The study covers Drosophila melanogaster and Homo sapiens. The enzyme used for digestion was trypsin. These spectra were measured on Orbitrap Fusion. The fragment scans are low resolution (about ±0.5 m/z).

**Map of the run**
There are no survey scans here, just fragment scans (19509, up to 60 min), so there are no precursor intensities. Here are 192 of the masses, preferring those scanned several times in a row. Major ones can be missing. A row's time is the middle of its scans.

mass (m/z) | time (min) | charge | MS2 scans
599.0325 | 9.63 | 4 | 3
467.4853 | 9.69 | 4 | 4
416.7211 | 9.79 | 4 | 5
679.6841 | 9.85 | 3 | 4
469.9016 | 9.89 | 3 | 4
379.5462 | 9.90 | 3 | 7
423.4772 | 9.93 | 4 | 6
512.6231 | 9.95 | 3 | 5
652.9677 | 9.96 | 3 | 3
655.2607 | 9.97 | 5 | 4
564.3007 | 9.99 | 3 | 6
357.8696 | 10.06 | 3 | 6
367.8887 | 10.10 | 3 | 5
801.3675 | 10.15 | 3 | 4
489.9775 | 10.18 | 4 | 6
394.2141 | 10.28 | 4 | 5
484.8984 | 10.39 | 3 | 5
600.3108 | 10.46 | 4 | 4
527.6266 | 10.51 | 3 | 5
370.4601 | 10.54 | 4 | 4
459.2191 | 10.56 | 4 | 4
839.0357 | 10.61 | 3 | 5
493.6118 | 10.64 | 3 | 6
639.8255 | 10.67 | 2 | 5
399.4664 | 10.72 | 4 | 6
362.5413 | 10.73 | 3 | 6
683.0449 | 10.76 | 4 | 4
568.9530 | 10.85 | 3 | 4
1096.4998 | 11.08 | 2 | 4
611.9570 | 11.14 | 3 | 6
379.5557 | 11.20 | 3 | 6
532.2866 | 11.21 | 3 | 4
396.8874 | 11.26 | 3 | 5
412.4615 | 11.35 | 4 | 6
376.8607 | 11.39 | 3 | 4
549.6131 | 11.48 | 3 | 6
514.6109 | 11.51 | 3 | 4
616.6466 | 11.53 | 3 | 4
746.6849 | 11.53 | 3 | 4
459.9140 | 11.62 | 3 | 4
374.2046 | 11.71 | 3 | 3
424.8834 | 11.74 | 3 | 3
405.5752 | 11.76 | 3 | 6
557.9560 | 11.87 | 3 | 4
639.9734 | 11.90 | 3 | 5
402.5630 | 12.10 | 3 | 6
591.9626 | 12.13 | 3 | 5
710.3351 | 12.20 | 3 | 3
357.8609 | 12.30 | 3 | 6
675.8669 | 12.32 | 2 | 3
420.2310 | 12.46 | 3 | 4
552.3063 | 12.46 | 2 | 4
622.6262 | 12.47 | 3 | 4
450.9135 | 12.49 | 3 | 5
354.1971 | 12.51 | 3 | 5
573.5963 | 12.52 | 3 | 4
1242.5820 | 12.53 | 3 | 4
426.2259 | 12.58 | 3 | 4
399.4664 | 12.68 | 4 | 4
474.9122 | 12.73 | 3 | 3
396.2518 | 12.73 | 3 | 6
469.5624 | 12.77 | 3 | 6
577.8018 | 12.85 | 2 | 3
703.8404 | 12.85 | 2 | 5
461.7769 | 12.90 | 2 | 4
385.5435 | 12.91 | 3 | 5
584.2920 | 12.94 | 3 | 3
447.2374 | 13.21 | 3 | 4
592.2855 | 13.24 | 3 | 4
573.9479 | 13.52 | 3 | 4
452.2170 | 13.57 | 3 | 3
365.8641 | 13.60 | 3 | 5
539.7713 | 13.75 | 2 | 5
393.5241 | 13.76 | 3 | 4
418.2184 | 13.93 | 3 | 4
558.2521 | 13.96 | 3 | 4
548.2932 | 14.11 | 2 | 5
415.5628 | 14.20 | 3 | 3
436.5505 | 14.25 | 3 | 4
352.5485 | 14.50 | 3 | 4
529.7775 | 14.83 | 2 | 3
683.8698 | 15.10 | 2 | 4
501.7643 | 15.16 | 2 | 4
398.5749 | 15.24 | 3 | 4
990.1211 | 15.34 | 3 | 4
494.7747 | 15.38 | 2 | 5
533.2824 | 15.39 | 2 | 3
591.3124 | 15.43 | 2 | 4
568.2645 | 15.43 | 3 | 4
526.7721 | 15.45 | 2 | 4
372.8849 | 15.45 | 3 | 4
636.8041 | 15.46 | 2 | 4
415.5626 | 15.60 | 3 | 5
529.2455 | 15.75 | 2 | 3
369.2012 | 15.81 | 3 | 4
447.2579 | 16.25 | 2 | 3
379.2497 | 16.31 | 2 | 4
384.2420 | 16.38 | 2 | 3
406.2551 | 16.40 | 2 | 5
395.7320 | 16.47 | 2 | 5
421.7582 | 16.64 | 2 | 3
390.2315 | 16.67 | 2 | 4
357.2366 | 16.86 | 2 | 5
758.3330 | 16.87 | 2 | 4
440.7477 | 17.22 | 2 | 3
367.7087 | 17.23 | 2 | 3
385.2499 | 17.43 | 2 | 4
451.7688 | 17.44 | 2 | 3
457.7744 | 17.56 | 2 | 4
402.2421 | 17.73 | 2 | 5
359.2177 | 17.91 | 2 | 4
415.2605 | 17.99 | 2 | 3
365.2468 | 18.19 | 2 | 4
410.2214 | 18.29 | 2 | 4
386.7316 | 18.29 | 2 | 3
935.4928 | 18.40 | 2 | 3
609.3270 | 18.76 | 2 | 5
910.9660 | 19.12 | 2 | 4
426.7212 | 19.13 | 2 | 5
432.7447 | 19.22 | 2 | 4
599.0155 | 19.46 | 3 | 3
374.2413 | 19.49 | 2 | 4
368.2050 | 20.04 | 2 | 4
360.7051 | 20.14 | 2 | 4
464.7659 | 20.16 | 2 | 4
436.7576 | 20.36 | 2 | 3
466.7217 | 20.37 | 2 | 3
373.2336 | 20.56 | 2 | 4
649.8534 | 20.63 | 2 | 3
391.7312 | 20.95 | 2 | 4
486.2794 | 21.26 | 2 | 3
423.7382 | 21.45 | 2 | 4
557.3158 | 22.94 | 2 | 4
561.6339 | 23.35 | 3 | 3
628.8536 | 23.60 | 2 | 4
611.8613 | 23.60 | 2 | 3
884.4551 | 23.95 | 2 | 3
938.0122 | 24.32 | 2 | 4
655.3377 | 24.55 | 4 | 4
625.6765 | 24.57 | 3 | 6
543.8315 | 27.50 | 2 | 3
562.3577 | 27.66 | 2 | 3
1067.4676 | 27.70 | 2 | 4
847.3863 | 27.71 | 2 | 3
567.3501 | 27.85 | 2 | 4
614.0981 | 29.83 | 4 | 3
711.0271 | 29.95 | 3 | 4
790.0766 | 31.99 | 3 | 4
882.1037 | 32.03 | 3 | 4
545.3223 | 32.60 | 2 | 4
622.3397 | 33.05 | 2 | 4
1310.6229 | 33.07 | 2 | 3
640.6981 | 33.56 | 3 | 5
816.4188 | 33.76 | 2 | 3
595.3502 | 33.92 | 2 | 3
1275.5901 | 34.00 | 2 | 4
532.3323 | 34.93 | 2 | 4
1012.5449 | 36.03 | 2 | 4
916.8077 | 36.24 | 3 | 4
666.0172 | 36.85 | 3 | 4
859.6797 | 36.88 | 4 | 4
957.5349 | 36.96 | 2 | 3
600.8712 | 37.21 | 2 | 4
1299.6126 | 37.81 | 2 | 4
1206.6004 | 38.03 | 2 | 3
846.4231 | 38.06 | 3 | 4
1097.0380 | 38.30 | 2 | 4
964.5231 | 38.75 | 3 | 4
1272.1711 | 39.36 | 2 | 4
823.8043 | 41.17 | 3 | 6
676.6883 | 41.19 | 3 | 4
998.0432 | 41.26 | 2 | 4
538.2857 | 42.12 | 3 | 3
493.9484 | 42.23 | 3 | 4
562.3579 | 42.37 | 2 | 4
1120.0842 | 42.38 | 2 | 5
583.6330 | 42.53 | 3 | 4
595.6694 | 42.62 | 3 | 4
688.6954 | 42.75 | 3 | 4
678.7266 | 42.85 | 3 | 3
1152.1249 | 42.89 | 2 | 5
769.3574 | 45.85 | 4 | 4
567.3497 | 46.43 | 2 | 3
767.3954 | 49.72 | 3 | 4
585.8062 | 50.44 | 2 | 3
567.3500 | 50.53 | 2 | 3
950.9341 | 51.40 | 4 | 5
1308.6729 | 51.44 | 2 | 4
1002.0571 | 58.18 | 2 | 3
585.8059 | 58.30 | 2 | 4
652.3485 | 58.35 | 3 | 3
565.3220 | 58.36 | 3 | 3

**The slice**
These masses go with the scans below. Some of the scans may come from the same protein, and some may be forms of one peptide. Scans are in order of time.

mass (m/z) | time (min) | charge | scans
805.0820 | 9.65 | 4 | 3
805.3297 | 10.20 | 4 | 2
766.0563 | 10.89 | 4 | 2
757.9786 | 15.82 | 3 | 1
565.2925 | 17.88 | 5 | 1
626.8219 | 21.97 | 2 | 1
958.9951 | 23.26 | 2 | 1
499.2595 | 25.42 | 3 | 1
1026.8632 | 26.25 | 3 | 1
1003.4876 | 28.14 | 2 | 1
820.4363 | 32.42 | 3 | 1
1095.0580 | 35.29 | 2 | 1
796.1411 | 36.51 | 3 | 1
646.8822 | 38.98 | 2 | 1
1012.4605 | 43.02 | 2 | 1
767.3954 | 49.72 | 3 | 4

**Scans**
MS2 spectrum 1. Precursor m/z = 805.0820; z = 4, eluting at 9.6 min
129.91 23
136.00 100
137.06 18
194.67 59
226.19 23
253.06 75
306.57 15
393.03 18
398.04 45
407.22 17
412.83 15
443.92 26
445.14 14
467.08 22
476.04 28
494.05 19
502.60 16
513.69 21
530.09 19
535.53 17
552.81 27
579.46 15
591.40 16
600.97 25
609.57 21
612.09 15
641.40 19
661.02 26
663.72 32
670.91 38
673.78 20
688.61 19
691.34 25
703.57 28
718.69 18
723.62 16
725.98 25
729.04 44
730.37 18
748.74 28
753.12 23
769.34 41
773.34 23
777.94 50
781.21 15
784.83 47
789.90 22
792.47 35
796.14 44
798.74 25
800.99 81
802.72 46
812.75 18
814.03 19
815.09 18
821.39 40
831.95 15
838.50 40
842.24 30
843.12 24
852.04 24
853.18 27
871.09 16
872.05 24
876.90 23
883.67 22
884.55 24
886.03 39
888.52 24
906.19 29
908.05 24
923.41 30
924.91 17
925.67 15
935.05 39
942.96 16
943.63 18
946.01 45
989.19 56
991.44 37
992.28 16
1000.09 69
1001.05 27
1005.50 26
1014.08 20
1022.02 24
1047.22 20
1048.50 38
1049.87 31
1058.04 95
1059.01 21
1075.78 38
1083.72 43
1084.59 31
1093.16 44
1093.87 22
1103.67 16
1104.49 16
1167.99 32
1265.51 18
Peaks accounted for: {"imm(Y)": 136.00, "y3^2": 194.67, "b2": 253.06, "b9^2": 407.22, "b12^2": 552.81, "b7": 612.09, "y19^3": 729.04, "y21^3": 802.72, "y14^2": 821.39, "y15^2": 886.03, "y16^2": 942.96, "y28^3": 989.19, "y17^2": 1000.09, "y19^2": 1093.16, "b12": 1104.49, "b24^2": 1265.51}
Interpretation: DHSTGGGNSGYADNNESNNHWNNSQGDGRR
Match probability: 99%
Source protein: Caprin homolog (Capr, Q9I7D3, Drosophila melanogaster)

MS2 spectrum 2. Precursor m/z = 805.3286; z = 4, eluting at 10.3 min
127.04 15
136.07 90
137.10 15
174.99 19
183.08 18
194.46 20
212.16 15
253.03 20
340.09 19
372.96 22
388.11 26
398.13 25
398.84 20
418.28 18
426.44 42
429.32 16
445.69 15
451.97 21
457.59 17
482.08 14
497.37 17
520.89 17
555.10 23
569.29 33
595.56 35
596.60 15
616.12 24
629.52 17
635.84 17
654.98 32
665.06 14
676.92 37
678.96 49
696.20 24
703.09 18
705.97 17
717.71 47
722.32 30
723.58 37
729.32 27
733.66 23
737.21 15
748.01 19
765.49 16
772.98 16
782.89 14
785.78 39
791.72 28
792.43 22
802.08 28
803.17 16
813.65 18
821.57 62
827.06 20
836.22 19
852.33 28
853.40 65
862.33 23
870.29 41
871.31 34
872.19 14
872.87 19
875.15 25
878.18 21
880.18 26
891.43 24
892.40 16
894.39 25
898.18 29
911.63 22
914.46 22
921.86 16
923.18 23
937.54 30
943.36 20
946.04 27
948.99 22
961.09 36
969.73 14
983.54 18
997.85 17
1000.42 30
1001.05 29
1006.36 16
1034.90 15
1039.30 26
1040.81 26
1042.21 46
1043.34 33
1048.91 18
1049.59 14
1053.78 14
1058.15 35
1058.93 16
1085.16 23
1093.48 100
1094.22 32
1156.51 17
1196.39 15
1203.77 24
Peaks accounted for: {"b2^2": 127.04, "imm(Y)": 136.07, "y1": 174.99, "b2": 253.03, "b3": 340.09, "y3": 388.11, "b6": 555.10, "b10-H2O": 852.33, "b10": 870.29, "b19-H2O^2": 937.54, "y16^2": 943.36, "y17^2": 1000.42, "y18^2": 1058.15, "y19^2": 1093.48, "y21^2": 1203.77}
Interpretation: DHSTGGGNSGYADNNESNNHWNN[Deamidated]SQGDGRR
Match probability: 20%
Next best: DHSTGGGNSGYADNNESNNHWN[Deamidated]NSQGDGRR, probability 15%; DHSTGGGNSGYADNN[Deamidated]ESNNHWNNSQGDGRR, probability 15%; DHSTGGGNSGYADNNESN[Deamidated]NHWNNSQGDGRR, probability 15%; another sequence or form, probability 35%
Source protein: Caprin homolog (Capr, Q9I7D3, Drosophila melanogaster), if the peptide is right

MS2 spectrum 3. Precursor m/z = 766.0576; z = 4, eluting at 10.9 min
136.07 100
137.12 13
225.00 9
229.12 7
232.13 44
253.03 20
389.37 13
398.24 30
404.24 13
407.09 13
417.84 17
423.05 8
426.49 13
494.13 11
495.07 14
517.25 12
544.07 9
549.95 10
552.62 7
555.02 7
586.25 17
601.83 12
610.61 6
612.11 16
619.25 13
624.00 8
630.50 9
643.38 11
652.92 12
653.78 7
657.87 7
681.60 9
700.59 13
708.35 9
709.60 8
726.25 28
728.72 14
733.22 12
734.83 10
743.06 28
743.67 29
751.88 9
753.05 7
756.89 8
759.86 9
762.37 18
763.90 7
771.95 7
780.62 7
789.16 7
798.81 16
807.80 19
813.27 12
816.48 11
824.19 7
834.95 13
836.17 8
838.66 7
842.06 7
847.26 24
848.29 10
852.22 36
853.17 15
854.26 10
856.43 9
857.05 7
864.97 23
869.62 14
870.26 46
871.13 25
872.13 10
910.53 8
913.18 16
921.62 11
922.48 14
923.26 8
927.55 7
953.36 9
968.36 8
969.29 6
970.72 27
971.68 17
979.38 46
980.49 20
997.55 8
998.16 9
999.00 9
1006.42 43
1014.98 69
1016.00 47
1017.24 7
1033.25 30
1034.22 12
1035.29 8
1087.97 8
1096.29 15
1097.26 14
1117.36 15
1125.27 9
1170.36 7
Against scan 1, the neutral mass is about 156.10 Da lighter. Recurring here: that scan's b2, b7, b9^2 and b12^2. Shifted by that mass, divided by the ion's charge: that scan's y15^2 to 807.80 (y14^2 here), y16^2 to 864.97 (y15^2 here).
Peaks accounted for: {"imm(Y)": 136.07, "a2": 225.00, "y2": 232.13, "b2": 253.03, "y4": 404.24, "b9^2": 407.09, "b4-H2O": 423.05, "b11^2 or y9^2": 517.25, "b12^2": 552.62, "b6": 555.02, "b7": 612.11, "y6": 619.25, "b8": 726.25, "y7": 733.22, "y14^2": 807.80, "b9": 813.27, "y8": 847.26, "y8 13C": 848.29, "b10-H2O": 852.22, "b10-H2O 13C": 853.17, "y15^2": 864.97, "b10": 870.26, "b10 13C": 871.13, "y17^2": 979.38, "y18^2 or b20^2": 1014.98, "b11 or y9": 1033.25, "y19^2": 1096.29, "y10": 1170.36}
Interpretation: DHSTGGGNSGYADNNESNNHWNNSQGDGR
Match probability: 99%
Source protein: Caprin homolog (Capr, Q9I7D3, Drosophila melanogaster)

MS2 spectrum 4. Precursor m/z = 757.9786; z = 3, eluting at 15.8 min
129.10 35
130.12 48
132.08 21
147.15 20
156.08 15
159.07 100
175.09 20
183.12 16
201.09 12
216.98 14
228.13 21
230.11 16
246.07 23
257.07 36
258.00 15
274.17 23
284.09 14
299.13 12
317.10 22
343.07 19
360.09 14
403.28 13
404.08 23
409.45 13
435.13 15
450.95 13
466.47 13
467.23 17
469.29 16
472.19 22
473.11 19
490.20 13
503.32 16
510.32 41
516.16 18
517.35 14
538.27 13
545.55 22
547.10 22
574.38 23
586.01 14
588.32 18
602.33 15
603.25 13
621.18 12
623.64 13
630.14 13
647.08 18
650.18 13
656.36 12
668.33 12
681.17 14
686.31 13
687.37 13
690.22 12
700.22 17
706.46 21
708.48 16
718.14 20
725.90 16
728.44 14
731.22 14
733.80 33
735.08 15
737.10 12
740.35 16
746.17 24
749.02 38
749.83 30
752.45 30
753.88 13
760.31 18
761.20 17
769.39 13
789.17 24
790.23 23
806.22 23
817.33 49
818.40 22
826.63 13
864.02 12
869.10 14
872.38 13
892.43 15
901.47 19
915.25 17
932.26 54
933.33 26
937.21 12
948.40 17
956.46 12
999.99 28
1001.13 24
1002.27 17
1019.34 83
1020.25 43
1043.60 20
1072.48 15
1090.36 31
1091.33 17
Peaks accounted for: {"y1-H2O": 129.10, "y1": 147.15, "imm(W)": 159.07, "a2": 246.07, "y2": 284.09, "b3-H2O": 343.07, "y4": 472.19, "b4": 490.20, "y10^2": 510.32, "b5": 621.18, "y14^2": 668.33, "b6-NH3": 718.14, "b14^2": 728.44, "y15^2": 733.80, "y7": 760.31, "y16^2": 769.39, "b7-NH3": 789.17, "b7": 806.22, "y8": 817.33, "y8 13C": 818.40, "y9-NH3": 915.25, "y9": 932.26, "y9 13C": 933.33, "b8": 937.21, "y19^2": 956.46, "y20^2": 999.99, "y10": 1019.34, "y10 13C": 1020.25, "y21^2": 1043.60, "y11": 1090.36, "y11 13C": 1091.33}
Interpretation: WSSEMNAMSSAASN[Deamidated]GSSNTSHK
Match probability: 90%
Source protein: Caprin homolog (Capr, Q9I7D3, Drosophila melanogaster)

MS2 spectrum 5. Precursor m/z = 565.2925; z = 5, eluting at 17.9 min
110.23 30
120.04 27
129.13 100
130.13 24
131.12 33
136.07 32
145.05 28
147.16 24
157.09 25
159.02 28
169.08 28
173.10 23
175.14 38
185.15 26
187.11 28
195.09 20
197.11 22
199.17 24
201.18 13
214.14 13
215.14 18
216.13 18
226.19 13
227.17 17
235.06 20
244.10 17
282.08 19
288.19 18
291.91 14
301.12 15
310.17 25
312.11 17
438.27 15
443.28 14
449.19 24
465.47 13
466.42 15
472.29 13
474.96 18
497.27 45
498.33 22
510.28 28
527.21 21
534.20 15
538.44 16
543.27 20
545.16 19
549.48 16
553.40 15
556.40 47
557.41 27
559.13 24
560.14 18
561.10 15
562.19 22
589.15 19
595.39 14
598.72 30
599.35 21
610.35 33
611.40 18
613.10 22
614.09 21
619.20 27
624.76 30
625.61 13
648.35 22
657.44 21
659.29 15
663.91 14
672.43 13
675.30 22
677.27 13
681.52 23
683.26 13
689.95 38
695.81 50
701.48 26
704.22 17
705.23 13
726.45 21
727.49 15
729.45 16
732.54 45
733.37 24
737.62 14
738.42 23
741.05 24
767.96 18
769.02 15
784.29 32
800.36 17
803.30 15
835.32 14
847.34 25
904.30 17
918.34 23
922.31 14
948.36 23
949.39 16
Peaks accounted for: {"imm(H)": 110.23, "imm(Y)": 136.07, "a2": 145.05, "b2": 173.10, "y1": 175.14, "b3": 301.12, "y2": 312.11, "y3": 449.19, "b5": 497.27, "y4": 562.19, "b6": 610.35, "b6 13C": 611.40, "y5": 675.30, "y18^3": 695.81, "b7": 738.42, "y7": 847.34, "y8": 948.36, "y8 13C": 949.39}
Interpretation: TAKPVIQDDADGHLIYHTGDILHHR
Match probability: 99%
Source protein: Serine/threonine-protein kinase Doa (Doa, P49762, Drosophila melanogaster)

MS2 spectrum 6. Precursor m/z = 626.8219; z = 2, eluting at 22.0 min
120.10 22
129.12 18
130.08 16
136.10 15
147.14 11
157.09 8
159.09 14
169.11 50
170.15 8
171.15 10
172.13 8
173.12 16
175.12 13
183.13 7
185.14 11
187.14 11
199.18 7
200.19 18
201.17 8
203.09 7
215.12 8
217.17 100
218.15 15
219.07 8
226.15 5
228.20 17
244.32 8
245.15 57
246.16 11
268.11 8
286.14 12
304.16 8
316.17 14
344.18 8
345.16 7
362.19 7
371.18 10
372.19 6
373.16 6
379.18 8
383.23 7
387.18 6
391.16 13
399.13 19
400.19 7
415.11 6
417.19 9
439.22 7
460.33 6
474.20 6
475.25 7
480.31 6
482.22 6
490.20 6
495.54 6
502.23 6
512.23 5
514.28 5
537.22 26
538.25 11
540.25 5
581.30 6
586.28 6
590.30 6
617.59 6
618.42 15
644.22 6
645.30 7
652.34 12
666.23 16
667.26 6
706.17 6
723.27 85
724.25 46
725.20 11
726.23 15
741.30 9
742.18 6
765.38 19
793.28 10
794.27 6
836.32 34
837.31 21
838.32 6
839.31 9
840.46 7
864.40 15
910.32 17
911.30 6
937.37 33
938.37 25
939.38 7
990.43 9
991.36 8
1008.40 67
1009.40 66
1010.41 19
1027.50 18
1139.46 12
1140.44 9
Peaks accounted for: {"imm(F)": 120.10, "y1-H2O": 157.09, "y1": 175.12, "y2-NH3": 215.12, "a2": 217.17, "b2": 245.15, "b3": 316.17, "y3": 379.18, "b4-H2O": 399.13, "b4-H2O 13C": 400.19, "b4": 417.19, "y4": 480.31, "a5": 502.23, "b5-H2O": 512.23, "y5": 537.22, "y5 13C": 538.25, "y6": 666.23, "y6 13C": 667.26, "y7-NH3": 706.17, "y7": 723.27, "y7 13C": 724.25, "y8": 836.32, "y8 13C": 837.31, "y9": 937.37, "y9 13C": 938.37, "y10-H2O": 990.43, "y10": 1008.40, "y11": 1139.46, "y11 13C": 1140.44}
Interpretation: IMATLGEGTFGR
Match probability: 99%
Source protein: Serine/threonine-protein kinase Doa (Doa, P49762, Drosophila melanogaster)

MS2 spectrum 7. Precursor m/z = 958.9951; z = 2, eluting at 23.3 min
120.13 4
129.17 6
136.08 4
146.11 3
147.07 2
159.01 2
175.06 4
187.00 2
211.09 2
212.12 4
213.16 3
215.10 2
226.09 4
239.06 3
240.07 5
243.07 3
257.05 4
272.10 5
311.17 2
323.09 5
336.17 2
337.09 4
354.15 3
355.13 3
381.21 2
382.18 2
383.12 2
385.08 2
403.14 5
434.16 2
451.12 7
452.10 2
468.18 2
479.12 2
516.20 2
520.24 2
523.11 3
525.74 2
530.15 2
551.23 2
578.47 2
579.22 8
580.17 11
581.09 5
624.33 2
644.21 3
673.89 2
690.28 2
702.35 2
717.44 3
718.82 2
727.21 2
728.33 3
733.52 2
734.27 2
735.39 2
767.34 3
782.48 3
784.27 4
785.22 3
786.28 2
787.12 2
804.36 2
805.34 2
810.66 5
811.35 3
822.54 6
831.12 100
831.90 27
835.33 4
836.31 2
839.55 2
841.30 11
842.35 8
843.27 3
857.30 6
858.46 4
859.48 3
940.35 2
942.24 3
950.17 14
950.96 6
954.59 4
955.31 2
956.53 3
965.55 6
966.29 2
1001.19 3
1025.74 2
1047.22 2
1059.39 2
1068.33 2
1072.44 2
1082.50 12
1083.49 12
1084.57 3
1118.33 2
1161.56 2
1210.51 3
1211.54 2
Peaks accounted for: {"y1": 175.06, "b2-H2O": 239.06, "b2-NH3": 240.07, "b2": 257.05, "y2": 272.10, "b3-H2O": 336.17, "b3-NH3": 337.09, "b3": 354.15, "y3": 403.14, "b4-NH3": 434.16, "b4": 451.12, "b4 13C": 452.10, "y4": 516.20, "a5": 551.23, "b5": 579.22, "y14^2": 831.12, "b7": 835.33, "b7 13C": 836.31, "precursor-H2O^2": 950.17, "y9": 1082.50, "y10": 1210.51, "y10 13C": 1211.54}
Interpretation: QQPPQQQPQPMLIMPR
Match probability: 99%
Source protein: Caprin homolog (Capr, Q9I7D3, Drosophila melanogaster)

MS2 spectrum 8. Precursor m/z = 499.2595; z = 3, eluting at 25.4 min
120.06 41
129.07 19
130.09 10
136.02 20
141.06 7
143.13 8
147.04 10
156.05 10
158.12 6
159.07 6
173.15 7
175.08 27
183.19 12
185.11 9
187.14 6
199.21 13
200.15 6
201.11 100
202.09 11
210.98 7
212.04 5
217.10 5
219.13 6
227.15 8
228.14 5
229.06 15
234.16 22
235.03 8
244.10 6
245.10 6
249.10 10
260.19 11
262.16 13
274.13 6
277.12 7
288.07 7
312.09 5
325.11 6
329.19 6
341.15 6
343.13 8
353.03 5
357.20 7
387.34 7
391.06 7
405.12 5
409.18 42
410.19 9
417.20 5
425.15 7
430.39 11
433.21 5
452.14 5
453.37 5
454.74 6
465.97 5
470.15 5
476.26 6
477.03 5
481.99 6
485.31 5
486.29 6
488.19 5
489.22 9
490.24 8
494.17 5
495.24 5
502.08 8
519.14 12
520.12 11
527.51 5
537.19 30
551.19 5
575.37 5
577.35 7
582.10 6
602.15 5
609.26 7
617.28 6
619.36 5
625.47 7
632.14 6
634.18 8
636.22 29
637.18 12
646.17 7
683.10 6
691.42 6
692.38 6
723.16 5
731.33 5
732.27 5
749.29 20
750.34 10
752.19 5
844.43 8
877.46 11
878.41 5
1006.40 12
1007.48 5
Peaks accounted for: {"imm(F)": 120.06, "y1": 175.08, "a2": 201.11, "b2": 229.06, "y2": 312.09, "b3-H2O": 325.11, "b3": 343.13, "y3": 409.18, "y3 13C": 410.19, "y4-H2O": 519.14, "y4": 537.19, "y9^2": 577.35, "b5-NH3": 602.15, "y5": 636.22, "y5 13C": 637.18, "y6": 749.29, "y6 13C": 750.34, "y7": 877.46, "y7 13C": 878.41, "y8": 1006.40, "y8 13C": 1007.48}
Interpretation: DINFEQLVQPHR
Match probability: 99%
Source protein: FERM, ARHGEF and pleckstrin domain-containing protein 1 (Cdep, Q2M1E6, Drosophila melanogaster)

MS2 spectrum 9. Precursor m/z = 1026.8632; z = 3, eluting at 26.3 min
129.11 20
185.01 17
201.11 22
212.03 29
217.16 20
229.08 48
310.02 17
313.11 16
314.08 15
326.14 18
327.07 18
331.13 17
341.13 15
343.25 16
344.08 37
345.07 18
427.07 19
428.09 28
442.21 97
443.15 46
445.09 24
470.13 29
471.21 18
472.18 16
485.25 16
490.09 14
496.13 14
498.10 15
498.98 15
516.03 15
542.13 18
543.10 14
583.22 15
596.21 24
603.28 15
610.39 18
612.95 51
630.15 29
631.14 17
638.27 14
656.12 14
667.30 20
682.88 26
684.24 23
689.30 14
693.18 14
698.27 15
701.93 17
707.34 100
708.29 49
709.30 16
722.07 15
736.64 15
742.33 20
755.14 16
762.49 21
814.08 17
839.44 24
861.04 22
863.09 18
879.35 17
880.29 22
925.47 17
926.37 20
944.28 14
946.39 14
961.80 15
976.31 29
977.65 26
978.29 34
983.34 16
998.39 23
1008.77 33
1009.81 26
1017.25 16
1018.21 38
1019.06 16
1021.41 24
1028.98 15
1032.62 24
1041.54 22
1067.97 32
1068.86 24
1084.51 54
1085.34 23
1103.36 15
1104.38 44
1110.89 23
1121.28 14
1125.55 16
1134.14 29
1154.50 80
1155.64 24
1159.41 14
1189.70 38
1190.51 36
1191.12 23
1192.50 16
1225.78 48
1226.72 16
Peaks accounted for: {"b2-NH3": 212.03, "b2": 229.08, "b3-NH3 or y3-H2O": 327.07, "b3": 344.08, "b4-H2O": 427.07, "b4-NH3": 428.09, "y4": 442.21, "b4": 445.09, "b5-NH3": 542.13, "y6": 610.39, "b6": 630.15, "b7-NH3": 684.24, "y7": 707.34, "y7 13C": 708.29, "b15^2": 722.07, "y15^2": 762.49, "y9": 879.35, "y18^2": 925.47, "b10": 944.28, "b11-NH3": 998.39, "y20^2": 1032.62, "y21^2": 1067.97, "y23^2": 1154.50, "y24^2": 1189.70}
Interpretation: NNDTNAAATAALTNVLKGETTQATPPAPPTK
Match probability: 99%
Source protein: Caprin homolog (Capr, Q9I7D3, Drosophila melanogaster)

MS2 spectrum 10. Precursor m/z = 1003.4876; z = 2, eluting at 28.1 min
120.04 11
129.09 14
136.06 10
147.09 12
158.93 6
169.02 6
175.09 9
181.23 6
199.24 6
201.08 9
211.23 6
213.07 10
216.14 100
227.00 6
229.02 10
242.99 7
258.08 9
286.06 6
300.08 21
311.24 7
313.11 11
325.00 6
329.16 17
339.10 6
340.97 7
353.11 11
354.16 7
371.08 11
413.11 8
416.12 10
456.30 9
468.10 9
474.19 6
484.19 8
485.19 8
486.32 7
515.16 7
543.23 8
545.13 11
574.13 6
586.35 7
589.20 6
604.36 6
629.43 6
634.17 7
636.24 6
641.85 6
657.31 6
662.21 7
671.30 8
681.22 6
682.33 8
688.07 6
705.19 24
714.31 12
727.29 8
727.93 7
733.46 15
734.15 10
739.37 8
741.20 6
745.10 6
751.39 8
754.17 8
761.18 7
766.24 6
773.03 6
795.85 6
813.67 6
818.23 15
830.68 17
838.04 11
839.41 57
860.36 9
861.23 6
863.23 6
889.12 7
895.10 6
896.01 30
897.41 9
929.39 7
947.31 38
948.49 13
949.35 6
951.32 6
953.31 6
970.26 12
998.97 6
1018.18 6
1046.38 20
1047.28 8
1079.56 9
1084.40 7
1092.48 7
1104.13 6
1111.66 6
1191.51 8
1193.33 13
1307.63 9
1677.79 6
Peaks accounted for: {"imm(F)": 120.04, "y1": 175.09, "b2": 216.14, "y2-NH3": 286.06, "b3": 329.16, "y3": 416.12, "y4": 545.13, "a7": 671.30, "b7-H2O": 681.22, "y5-NH3": 688.07, "y5": 705.19, "y12^2": 733.46, "y6": 818.23, "y14^2": 839.41, "y15^2": 896.01, "y7-H2O": 929.39, "y7": 947.31, "y7 13C": 948.49, "y8": 1046.38, "y8 13C": 1047.28, "y9": 1193.33, "y10": 1307.63, "y14": 1677.79}
Interpretation: SQLPDSANFVELC[Carbamidomethyl]ELQR
Match probability: 99%
Source protein: FERM, ARHGEF and pleckstrin domain-containing protein 1 (Cdep, Q2M1E6, Drosophila melanogaster)

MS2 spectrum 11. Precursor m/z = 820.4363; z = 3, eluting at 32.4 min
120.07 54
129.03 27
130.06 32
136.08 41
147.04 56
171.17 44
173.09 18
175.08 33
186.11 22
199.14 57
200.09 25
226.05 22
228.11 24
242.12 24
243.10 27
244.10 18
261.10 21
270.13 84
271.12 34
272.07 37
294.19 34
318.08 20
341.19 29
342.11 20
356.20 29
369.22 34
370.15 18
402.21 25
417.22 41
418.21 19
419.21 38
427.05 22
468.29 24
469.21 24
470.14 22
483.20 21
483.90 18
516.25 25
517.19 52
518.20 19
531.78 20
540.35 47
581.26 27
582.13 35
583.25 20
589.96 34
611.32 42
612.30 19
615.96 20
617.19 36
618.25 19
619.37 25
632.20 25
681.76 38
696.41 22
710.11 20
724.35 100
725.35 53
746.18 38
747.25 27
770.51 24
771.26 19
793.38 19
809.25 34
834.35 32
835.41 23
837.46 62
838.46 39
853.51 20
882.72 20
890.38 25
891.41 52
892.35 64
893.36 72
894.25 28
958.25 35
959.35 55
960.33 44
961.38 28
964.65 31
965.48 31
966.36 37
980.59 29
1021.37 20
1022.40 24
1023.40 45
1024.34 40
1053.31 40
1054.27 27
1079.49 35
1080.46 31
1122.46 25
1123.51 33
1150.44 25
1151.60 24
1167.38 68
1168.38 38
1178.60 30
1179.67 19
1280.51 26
Peaks accounted for: {"imm(F)": 120.07, "y1": 175.08, "a2": 242.12, "b2": 270.13, "y3": 402.21, "b7^2": 419.21, "b8^2": 483.20, "y4": 517.19, "y4 13C": 518.20, "b9^2": 540.35, "b10^2": 589.96, "b5": 611.32, "b5 13C": 612.30, "y5": 632.20, "a6": 696.41, "b6": 724.35, "b6 13C": 725.35, "y6": 746.18, "b7": 837.46, "b7 13C": 838.46, "y7": 893.36, "y7 13C": 894.25, "y8": 1053.31, "y8 13C": 1054.27, "b9": 1079.49, "b9 13C": 1080.46, "y9": 1167.38, "y9 13C": 1168.38, "b10": 1178.60, "b10 13C": 1179.67, "y10": 1280.51}
Interpretation: IREVLIIQNVLNC[Carbamidomethyl]FNDDQVR selected as M+1
Match probability: 99%
Source protein: Caprin homolog (Capr, Q9I7D3, Drosophila melanogaster)

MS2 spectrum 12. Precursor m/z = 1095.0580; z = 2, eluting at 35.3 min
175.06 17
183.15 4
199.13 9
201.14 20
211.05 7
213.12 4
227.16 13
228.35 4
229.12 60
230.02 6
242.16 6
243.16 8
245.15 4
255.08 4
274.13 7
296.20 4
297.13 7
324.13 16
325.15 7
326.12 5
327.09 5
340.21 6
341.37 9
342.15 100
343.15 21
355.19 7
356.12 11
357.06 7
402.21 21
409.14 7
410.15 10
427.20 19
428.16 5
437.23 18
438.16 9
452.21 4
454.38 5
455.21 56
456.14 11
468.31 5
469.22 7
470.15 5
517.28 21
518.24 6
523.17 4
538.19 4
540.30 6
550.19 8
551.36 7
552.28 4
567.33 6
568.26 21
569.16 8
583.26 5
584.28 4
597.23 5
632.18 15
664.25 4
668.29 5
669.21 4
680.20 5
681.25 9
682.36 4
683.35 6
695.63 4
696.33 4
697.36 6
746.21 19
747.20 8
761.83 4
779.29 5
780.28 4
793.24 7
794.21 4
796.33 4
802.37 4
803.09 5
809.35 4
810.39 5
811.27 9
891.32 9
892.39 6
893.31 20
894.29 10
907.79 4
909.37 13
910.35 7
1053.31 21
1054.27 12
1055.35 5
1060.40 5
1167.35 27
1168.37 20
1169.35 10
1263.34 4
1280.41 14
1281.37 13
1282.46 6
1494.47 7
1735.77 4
Peaks accounted for: {"y1": 175.06, "a2": 201.14, "b2-H2O": 211.05, "b2": 229.12, "y2": 274.13, "b3-H2O": 324.13, "b3": 342.15, "y3": 402.21, "a4": 427.20, "b4-H2O": 437.23, "b4": 455.21, "b4 13C": 456.14, "y4": 517.28, "y4 13C": 518.24, "a5": 540.30, "b5-H2O": 550.19, "b5": 568.26, "b5 13C": 569.16, "y5": 632.18, "a6": 668.29, "y11-H2O^2": 681.25, "b6": 696.33, "y6": 746.21, "b7": 810.39, "y13^2": 811.27, "b8-H2O": 891.32, "y7": 893.31, "y7 13C": 894.29, "b8": 909.37, "b8 13C": 910.35, "y8": 1053.31, "y8 13C": 1054.27, "y9": 1167.35, "y9 13C": 1168.37, "y10": 1280.41, "y10 13C": 1281.37}
Interpretation: EVLIIQNVLNC[Carbamidomethyl]FNDDQVR
Match probability: 99%
Source protein: Caprin homolog (Capr, Q9I7D3, Drosophila melanogaster)

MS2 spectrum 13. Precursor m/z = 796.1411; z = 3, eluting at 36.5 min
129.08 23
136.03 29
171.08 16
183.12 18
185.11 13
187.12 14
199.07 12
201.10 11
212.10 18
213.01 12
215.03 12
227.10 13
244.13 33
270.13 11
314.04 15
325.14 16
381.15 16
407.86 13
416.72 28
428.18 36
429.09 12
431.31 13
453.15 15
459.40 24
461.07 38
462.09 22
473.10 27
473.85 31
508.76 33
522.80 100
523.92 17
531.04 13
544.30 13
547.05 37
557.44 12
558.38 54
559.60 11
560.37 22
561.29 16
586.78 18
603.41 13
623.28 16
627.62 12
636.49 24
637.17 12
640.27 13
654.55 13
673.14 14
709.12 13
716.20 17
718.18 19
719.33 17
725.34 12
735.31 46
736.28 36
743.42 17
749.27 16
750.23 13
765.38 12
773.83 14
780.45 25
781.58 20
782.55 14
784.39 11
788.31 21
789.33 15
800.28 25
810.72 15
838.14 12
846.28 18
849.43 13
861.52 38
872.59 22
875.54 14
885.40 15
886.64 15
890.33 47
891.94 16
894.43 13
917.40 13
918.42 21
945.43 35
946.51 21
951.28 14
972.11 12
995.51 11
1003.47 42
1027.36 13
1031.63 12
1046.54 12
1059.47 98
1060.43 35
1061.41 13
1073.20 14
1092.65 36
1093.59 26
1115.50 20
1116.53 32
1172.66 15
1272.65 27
Peaks accounted for: {"imm(Y)": 136.03, "b8^2": 416.72, "y7^2": 431.31, "b10^2": 522.80, "b11^2": 558.38, "y10^2": 586.78, "y11^2": 636.49, "b7": 735.31, "y7": 861.52, "a9": 917.40, "b9": 945.43, "b9 13C": 946.51, "y9": 1059.47, "y9 13C": 1060.43, "y20^2": 1073.20, "b11": 1115.50, "y10": 1172.66}
Interpretation: QLSHGLVPIVAVLPTPLYLDLK
Match probability: 85%
Next best: another sequence or form, probability 15%
Source protein: Transforming acidic coiled-coil protein, isoform K (tacc, A0A0B4JD97, Drosophila melanogaster)

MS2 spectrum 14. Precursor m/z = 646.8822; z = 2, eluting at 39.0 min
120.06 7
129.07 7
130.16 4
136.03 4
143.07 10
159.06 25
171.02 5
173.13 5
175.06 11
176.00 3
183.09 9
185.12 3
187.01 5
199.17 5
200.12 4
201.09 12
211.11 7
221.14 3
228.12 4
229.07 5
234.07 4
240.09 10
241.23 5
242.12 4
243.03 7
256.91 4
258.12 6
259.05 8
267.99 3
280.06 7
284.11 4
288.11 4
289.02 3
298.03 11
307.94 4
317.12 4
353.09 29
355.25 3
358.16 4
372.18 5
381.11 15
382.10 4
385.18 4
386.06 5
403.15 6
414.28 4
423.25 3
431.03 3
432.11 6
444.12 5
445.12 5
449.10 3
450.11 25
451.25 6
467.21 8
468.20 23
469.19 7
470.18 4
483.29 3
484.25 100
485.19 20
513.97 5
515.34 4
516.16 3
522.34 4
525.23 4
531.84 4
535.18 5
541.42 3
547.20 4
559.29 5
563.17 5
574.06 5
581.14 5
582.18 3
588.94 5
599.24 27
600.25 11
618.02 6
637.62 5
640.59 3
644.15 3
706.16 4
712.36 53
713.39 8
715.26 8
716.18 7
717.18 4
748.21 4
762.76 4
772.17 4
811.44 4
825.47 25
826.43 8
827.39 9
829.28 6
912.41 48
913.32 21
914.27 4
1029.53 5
Peaks accounted for: {"y1": 175.06, "a2": 183.09, "b2": 211.11, "a3": 240.09, "b3": 267.99, "y2": 288.11, "a4": 353.09, "b4": 381.11, "b4 13C": 382.10, "b5-H2O": 450.11, "y4-NH3": 467.21, "b5": 468.20, "b5 13C": 469.19, "y4": 484.25, "y4 13C": 485.19, "b6-H2O": 563.17, "y5": 599.24, "y5 13C": 600.25, "y6": 712.36, "y6 13C": 713.39, "y7": 825.47, "y7 13C": 826.43, "y8": 912.41, "y8 13C": 913.32}
Interpretation: [Gln->pyro-Glu]-QVGLSLIDPVLR
Match probability: 99%
Source protein: FERM, ARHGEF and pleckstrin domain-containing protein 1 (Cdep, Q2M1E6, Drosophila melanogaster)

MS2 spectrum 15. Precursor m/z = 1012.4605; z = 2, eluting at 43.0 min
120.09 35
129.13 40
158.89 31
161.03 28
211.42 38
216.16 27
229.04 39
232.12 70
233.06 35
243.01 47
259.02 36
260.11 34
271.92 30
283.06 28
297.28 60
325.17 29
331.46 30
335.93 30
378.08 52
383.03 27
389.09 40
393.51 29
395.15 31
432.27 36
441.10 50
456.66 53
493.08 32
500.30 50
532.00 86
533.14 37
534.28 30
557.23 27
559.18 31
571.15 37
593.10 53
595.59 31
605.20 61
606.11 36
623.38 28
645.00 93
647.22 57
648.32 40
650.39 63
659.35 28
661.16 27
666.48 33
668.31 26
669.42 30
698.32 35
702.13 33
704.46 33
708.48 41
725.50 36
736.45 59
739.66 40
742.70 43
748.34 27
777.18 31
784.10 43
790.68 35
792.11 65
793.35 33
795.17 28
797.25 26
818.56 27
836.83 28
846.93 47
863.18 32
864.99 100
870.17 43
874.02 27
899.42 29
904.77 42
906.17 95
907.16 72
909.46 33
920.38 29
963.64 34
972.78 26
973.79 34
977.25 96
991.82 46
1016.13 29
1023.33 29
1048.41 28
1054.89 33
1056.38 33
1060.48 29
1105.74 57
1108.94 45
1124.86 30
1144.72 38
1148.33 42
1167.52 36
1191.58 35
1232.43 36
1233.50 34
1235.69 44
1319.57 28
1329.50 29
Peaks accounted for: none
Interpretation: not identified

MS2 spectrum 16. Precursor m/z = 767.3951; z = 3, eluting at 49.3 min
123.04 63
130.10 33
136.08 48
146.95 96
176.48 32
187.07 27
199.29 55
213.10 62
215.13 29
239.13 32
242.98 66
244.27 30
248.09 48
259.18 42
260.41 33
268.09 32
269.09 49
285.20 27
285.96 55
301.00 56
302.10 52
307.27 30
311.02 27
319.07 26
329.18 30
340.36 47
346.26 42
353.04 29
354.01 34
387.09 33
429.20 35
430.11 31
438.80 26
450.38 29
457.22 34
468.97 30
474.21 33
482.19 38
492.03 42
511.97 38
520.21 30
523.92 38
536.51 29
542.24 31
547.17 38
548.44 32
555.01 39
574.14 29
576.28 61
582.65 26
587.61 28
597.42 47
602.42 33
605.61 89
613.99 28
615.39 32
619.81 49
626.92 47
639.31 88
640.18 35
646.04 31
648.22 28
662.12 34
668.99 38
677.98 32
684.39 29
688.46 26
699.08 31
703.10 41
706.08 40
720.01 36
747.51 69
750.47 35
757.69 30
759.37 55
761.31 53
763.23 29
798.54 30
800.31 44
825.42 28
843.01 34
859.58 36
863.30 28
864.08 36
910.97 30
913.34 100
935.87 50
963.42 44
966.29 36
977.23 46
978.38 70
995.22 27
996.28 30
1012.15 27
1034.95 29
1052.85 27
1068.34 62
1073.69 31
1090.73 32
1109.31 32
Peaks accounted for: none
Interpretation: unassigned

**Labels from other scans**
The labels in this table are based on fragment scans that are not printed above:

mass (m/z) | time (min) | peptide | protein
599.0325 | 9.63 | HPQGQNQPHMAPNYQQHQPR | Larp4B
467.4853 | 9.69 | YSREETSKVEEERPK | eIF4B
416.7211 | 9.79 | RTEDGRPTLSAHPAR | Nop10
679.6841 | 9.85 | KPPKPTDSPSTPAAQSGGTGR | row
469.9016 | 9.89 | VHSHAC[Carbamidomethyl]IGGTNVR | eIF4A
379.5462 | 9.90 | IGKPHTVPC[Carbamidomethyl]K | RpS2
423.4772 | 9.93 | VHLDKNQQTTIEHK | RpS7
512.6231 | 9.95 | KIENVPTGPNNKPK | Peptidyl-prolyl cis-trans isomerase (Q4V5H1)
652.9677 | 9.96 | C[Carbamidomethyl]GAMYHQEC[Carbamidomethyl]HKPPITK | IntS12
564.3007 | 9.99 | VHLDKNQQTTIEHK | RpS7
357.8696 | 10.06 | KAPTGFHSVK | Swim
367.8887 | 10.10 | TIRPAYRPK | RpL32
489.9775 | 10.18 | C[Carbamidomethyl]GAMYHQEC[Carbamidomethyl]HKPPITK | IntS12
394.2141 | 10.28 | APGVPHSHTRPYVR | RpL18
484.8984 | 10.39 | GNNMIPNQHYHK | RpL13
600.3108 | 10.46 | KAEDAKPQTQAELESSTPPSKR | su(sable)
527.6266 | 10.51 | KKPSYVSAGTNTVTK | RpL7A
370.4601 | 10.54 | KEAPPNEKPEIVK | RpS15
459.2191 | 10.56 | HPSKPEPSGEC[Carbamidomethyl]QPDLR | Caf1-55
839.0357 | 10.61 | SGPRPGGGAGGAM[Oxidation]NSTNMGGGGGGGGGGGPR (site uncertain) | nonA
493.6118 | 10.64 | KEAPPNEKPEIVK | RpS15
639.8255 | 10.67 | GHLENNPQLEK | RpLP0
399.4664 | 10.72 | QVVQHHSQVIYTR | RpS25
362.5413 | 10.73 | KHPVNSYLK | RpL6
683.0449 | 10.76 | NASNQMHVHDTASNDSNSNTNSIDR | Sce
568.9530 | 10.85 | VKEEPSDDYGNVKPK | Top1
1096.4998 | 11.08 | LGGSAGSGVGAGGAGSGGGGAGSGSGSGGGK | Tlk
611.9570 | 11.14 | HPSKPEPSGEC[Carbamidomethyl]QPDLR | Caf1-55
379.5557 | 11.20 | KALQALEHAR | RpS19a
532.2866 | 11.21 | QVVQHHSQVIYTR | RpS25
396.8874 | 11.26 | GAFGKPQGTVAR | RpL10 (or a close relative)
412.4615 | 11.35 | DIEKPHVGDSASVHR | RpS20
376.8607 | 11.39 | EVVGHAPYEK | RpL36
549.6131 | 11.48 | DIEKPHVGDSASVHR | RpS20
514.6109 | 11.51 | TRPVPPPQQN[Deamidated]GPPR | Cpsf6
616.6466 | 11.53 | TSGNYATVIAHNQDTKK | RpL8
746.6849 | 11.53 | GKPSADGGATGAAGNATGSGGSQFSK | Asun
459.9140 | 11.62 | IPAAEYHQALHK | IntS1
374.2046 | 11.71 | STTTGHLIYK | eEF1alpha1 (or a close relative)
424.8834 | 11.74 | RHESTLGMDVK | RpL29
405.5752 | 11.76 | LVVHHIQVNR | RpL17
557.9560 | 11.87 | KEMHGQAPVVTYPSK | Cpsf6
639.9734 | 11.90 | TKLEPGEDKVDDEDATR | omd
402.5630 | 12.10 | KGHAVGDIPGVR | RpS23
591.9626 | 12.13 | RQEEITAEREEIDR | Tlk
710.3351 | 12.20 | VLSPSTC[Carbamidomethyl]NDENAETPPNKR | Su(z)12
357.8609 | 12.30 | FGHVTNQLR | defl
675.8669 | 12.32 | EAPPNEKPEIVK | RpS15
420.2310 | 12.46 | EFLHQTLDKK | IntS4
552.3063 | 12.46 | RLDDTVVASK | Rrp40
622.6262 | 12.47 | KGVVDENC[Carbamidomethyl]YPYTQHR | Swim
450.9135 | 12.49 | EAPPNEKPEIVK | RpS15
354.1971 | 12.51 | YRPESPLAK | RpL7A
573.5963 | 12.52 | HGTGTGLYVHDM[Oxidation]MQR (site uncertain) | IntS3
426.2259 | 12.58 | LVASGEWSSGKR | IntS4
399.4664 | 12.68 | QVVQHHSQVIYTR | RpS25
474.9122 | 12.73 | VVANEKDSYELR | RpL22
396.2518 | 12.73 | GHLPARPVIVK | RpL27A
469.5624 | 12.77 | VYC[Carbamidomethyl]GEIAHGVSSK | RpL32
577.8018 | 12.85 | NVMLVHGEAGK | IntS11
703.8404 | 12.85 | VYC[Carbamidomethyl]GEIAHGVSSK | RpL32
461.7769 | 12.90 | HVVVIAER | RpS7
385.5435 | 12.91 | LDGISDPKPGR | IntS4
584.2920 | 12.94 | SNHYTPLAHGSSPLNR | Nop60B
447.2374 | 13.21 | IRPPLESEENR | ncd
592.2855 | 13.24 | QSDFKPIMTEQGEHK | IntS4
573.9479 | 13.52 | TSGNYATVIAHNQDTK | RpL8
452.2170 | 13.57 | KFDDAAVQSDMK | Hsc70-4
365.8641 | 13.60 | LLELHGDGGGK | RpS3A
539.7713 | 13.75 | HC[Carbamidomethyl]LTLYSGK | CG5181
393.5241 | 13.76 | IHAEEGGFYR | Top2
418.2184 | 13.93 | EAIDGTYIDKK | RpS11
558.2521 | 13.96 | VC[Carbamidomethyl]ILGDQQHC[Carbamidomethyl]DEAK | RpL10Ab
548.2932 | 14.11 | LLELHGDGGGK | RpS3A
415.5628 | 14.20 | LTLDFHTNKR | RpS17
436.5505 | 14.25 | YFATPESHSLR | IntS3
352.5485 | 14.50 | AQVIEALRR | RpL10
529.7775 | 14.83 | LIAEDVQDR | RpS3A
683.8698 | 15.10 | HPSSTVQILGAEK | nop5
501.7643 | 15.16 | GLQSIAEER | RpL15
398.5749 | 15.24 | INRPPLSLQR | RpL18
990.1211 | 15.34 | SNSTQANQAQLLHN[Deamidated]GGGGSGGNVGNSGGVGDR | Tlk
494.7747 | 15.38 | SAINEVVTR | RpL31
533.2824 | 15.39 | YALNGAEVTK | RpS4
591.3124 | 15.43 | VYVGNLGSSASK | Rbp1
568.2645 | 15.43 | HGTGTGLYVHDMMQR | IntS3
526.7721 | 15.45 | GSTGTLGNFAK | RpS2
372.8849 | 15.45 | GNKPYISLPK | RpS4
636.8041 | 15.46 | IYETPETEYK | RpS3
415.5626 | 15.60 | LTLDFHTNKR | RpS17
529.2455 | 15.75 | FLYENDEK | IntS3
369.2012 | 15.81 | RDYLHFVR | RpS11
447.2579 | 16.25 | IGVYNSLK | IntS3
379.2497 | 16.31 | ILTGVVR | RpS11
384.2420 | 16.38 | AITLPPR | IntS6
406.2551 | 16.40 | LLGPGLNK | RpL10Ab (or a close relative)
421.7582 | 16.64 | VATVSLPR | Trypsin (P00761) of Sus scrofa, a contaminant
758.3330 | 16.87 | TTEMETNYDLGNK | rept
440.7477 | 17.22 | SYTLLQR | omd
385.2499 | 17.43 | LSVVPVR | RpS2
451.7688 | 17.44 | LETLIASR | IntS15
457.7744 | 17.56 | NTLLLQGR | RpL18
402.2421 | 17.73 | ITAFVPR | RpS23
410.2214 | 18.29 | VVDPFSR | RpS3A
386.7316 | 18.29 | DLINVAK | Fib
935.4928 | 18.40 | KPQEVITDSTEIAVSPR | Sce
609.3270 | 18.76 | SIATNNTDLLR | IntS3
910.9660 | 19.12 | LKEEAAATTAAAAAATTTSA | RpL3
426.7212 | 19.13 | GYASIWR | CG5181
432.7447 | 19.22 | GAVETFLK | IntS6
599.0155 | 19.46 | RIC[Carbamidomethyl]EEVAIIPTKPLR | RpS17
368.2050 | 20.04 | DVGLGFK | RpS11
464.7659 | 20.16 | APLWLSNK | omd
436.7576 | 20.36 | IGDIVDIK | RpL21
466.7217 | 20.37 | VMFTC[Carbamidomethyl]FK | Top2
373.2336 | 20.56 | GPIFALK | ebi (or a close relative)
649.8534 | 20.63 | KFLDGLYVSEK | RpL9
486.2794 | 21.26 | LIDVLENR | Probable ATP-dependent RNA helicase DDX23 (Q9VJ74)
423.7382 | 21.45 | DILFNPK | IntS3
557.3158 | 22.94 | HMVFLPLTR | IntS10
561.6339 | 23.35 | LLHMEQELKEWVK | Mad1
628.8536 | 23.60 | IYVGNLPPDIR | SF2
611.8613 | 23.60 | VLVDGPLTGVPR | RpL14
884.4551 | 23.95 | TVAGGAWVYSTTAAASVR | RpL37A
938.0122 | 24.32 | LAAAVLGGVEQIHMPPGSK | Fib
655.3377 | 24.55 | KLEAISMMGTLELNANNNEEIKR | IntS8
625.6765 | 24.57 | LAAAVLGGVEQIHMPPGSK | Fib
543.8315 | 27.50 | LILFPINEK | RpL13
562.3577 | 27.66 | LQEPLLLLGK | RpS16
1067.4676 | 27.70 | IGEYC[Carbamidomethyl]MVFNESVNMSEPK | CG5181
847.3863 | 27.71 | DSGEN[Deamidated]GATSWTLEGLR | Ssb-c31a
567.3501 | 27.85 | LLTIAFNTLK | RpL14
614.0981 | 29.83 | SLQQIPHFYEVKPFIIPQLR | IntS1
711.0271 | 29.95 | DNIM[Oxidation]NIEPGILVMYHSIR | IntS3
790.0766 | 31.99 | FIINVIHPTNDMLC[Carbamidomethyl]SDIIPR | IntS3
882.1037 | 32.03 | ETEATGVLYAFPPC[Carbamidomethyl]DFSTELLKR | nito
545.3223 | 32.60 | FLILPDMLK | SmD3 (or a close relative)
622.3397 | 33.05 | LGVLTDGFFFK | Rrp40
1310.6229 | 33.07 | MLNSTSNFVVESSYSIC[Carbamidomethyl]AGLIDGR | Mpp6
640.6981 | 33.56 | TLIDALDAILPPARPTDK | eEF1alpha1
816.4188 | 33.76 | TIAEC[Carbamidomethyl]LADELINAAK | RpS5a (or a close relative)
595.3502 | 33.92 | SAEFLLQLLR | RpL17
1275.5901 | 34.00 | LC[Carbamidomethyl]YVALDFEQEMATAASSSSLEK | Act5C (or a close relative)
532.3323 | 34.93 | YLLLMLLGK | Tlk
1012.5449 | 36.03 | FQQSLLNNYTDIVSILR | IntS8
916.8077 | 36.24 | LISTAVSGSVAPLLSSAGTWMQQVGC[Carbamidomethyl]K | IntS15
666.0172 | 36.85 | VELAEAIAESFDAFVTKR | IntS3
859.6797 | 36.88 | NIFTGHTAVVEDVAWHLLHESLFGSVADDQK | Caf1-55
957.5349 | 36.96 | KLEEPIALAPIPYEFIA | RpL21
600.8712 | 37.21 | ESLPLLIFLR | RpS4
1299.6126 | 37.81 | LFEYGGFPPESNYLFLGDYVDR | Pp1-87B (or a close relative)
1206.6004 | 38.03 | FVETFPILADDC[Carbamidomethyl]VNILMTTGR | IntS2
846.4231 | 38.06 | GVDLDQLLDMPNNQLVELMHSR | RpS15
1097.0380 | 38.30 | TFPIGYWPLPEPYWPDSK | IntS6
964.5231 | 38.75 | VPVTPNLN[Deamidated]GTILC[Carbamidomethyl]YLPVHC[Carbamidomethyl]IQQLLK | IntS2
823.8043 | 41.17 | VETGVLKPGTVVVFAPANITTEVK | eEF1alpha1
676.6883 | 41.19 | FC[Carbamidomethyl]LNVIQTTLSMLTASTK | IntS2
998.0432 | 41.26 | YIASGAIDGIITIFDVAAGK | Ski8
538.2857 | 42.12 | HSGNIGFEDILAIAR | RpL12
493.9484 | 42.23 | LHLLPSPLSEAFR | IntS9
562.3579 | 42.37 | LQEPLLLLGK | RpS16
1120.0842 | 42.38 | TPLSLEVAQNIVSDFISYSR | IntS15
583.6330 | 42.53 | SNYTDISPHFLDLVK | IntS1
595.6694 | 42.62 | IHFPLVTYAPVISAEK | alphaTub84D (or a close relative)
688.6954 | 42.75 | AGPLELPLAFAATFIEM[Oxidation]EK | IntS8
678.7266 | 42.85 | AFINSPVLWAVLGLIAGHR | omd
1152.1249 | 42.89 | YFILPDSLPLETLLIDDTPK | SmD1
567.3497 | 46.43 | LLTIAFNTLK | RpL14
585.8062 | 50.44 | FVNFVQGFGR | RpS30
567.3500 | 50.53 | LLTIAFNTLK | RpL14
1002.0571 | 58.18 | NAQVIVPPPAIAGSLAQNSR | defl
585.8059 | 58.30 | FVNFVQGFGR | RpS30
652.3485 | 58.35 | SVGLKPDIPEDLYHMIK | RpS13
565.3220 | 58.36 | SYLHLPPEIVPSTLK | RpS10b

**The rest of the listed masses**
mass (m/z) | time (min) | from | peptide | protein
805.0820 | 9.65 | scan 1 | DHSTGGGNSGYADNNESNNHWNNSQGDGRR | Capr
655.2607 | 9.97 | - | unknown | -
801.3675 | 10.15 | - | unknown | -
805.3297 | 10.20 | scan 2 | DHSTGGGNSGYADNNESNNHWNN[Deamidated]SQGDGRR (only a guess) | Capr, if the peptide is right
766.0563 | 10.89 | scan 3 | DHSTGGGNSGYADNNESNNHWNNSQGDGR | Capr
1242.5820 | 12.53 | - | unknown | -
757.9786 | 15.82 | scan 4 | WSSEMNAMSSAASN[Deamidated]GSSNTSHK | Capr
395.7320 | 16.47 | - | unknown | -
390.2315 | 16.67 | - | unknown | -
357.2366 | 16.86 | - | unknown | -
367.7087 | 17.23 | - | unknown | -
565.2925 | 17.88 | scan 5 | TAKPVIQDDADGHLIYHTGDILHHR | Doa
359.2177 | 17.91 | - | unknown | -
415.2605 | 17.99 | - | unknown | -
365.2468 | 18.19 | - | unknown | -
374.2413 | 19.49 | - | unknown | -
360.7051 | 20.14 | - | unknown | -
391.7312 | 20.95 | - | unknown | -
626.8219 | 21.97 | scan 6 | IMATLGEGTFGR | Doa
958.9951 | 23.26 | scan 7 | QQPPQQQPQPMLIMPR | Capr
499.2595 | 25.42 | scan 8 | DINFEQLVQPHR | Cdep
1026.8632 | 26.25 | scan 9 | NNDTNAAATAALTNVLKGETTQATPPAPPTK | Capr
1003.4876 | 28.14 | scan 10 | SQLPDSANFVELC[Carbamidomethyl]ELQR | Cdep
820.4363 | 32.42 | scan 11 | IREVLIIQNVLNC[Carbamidomethyl]FNDDQVR selected as M+1 | Capr
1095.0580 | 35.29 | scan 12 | EVLIIQNVLNC[Carbamidomethyl]FNDDQVR | Capr
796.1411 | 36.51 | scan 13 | QLSHGLVPIVAVLPTPLYLDLK | tacc
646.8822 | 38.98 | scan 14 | [Gln->pyro-Glu]-QVGLSLIDPVLR | Cdep
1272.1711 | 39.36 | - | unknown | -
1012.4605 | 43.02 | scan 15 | unknown | -
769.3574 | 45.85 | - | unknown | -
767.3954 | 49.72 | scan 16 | unknown | -
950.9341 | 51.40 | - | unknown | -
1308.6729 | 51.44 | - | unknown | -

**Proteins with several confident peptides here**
- Scans 1, 3, 4, 7, 9, 11 and 12: 7 peptides of Caprin homolog (Capr, Q9I7D3, Drosophila melanogaster). These scans cover residues 201-220, 614-629, 715-767 and 775-804 of its 961 residues. Scan 2 may belong here too.
- Scans 5 and 6: 2 peptides of Serine/threonine-protein kinase Doa (Doa, P49762, Drosophila melanogaster). These scans cover residues 454-478 and 481-492 of its 832 residues.
- Scans 8, 10 and 14: 3 peptides of FERM, ARHGEF and pleckstrin domain-containing protein 1 (Cdep, Q2M1E6, Drosophila melanogaster). These scans cover residues 134-145 and 840-868 of its 1167 residues.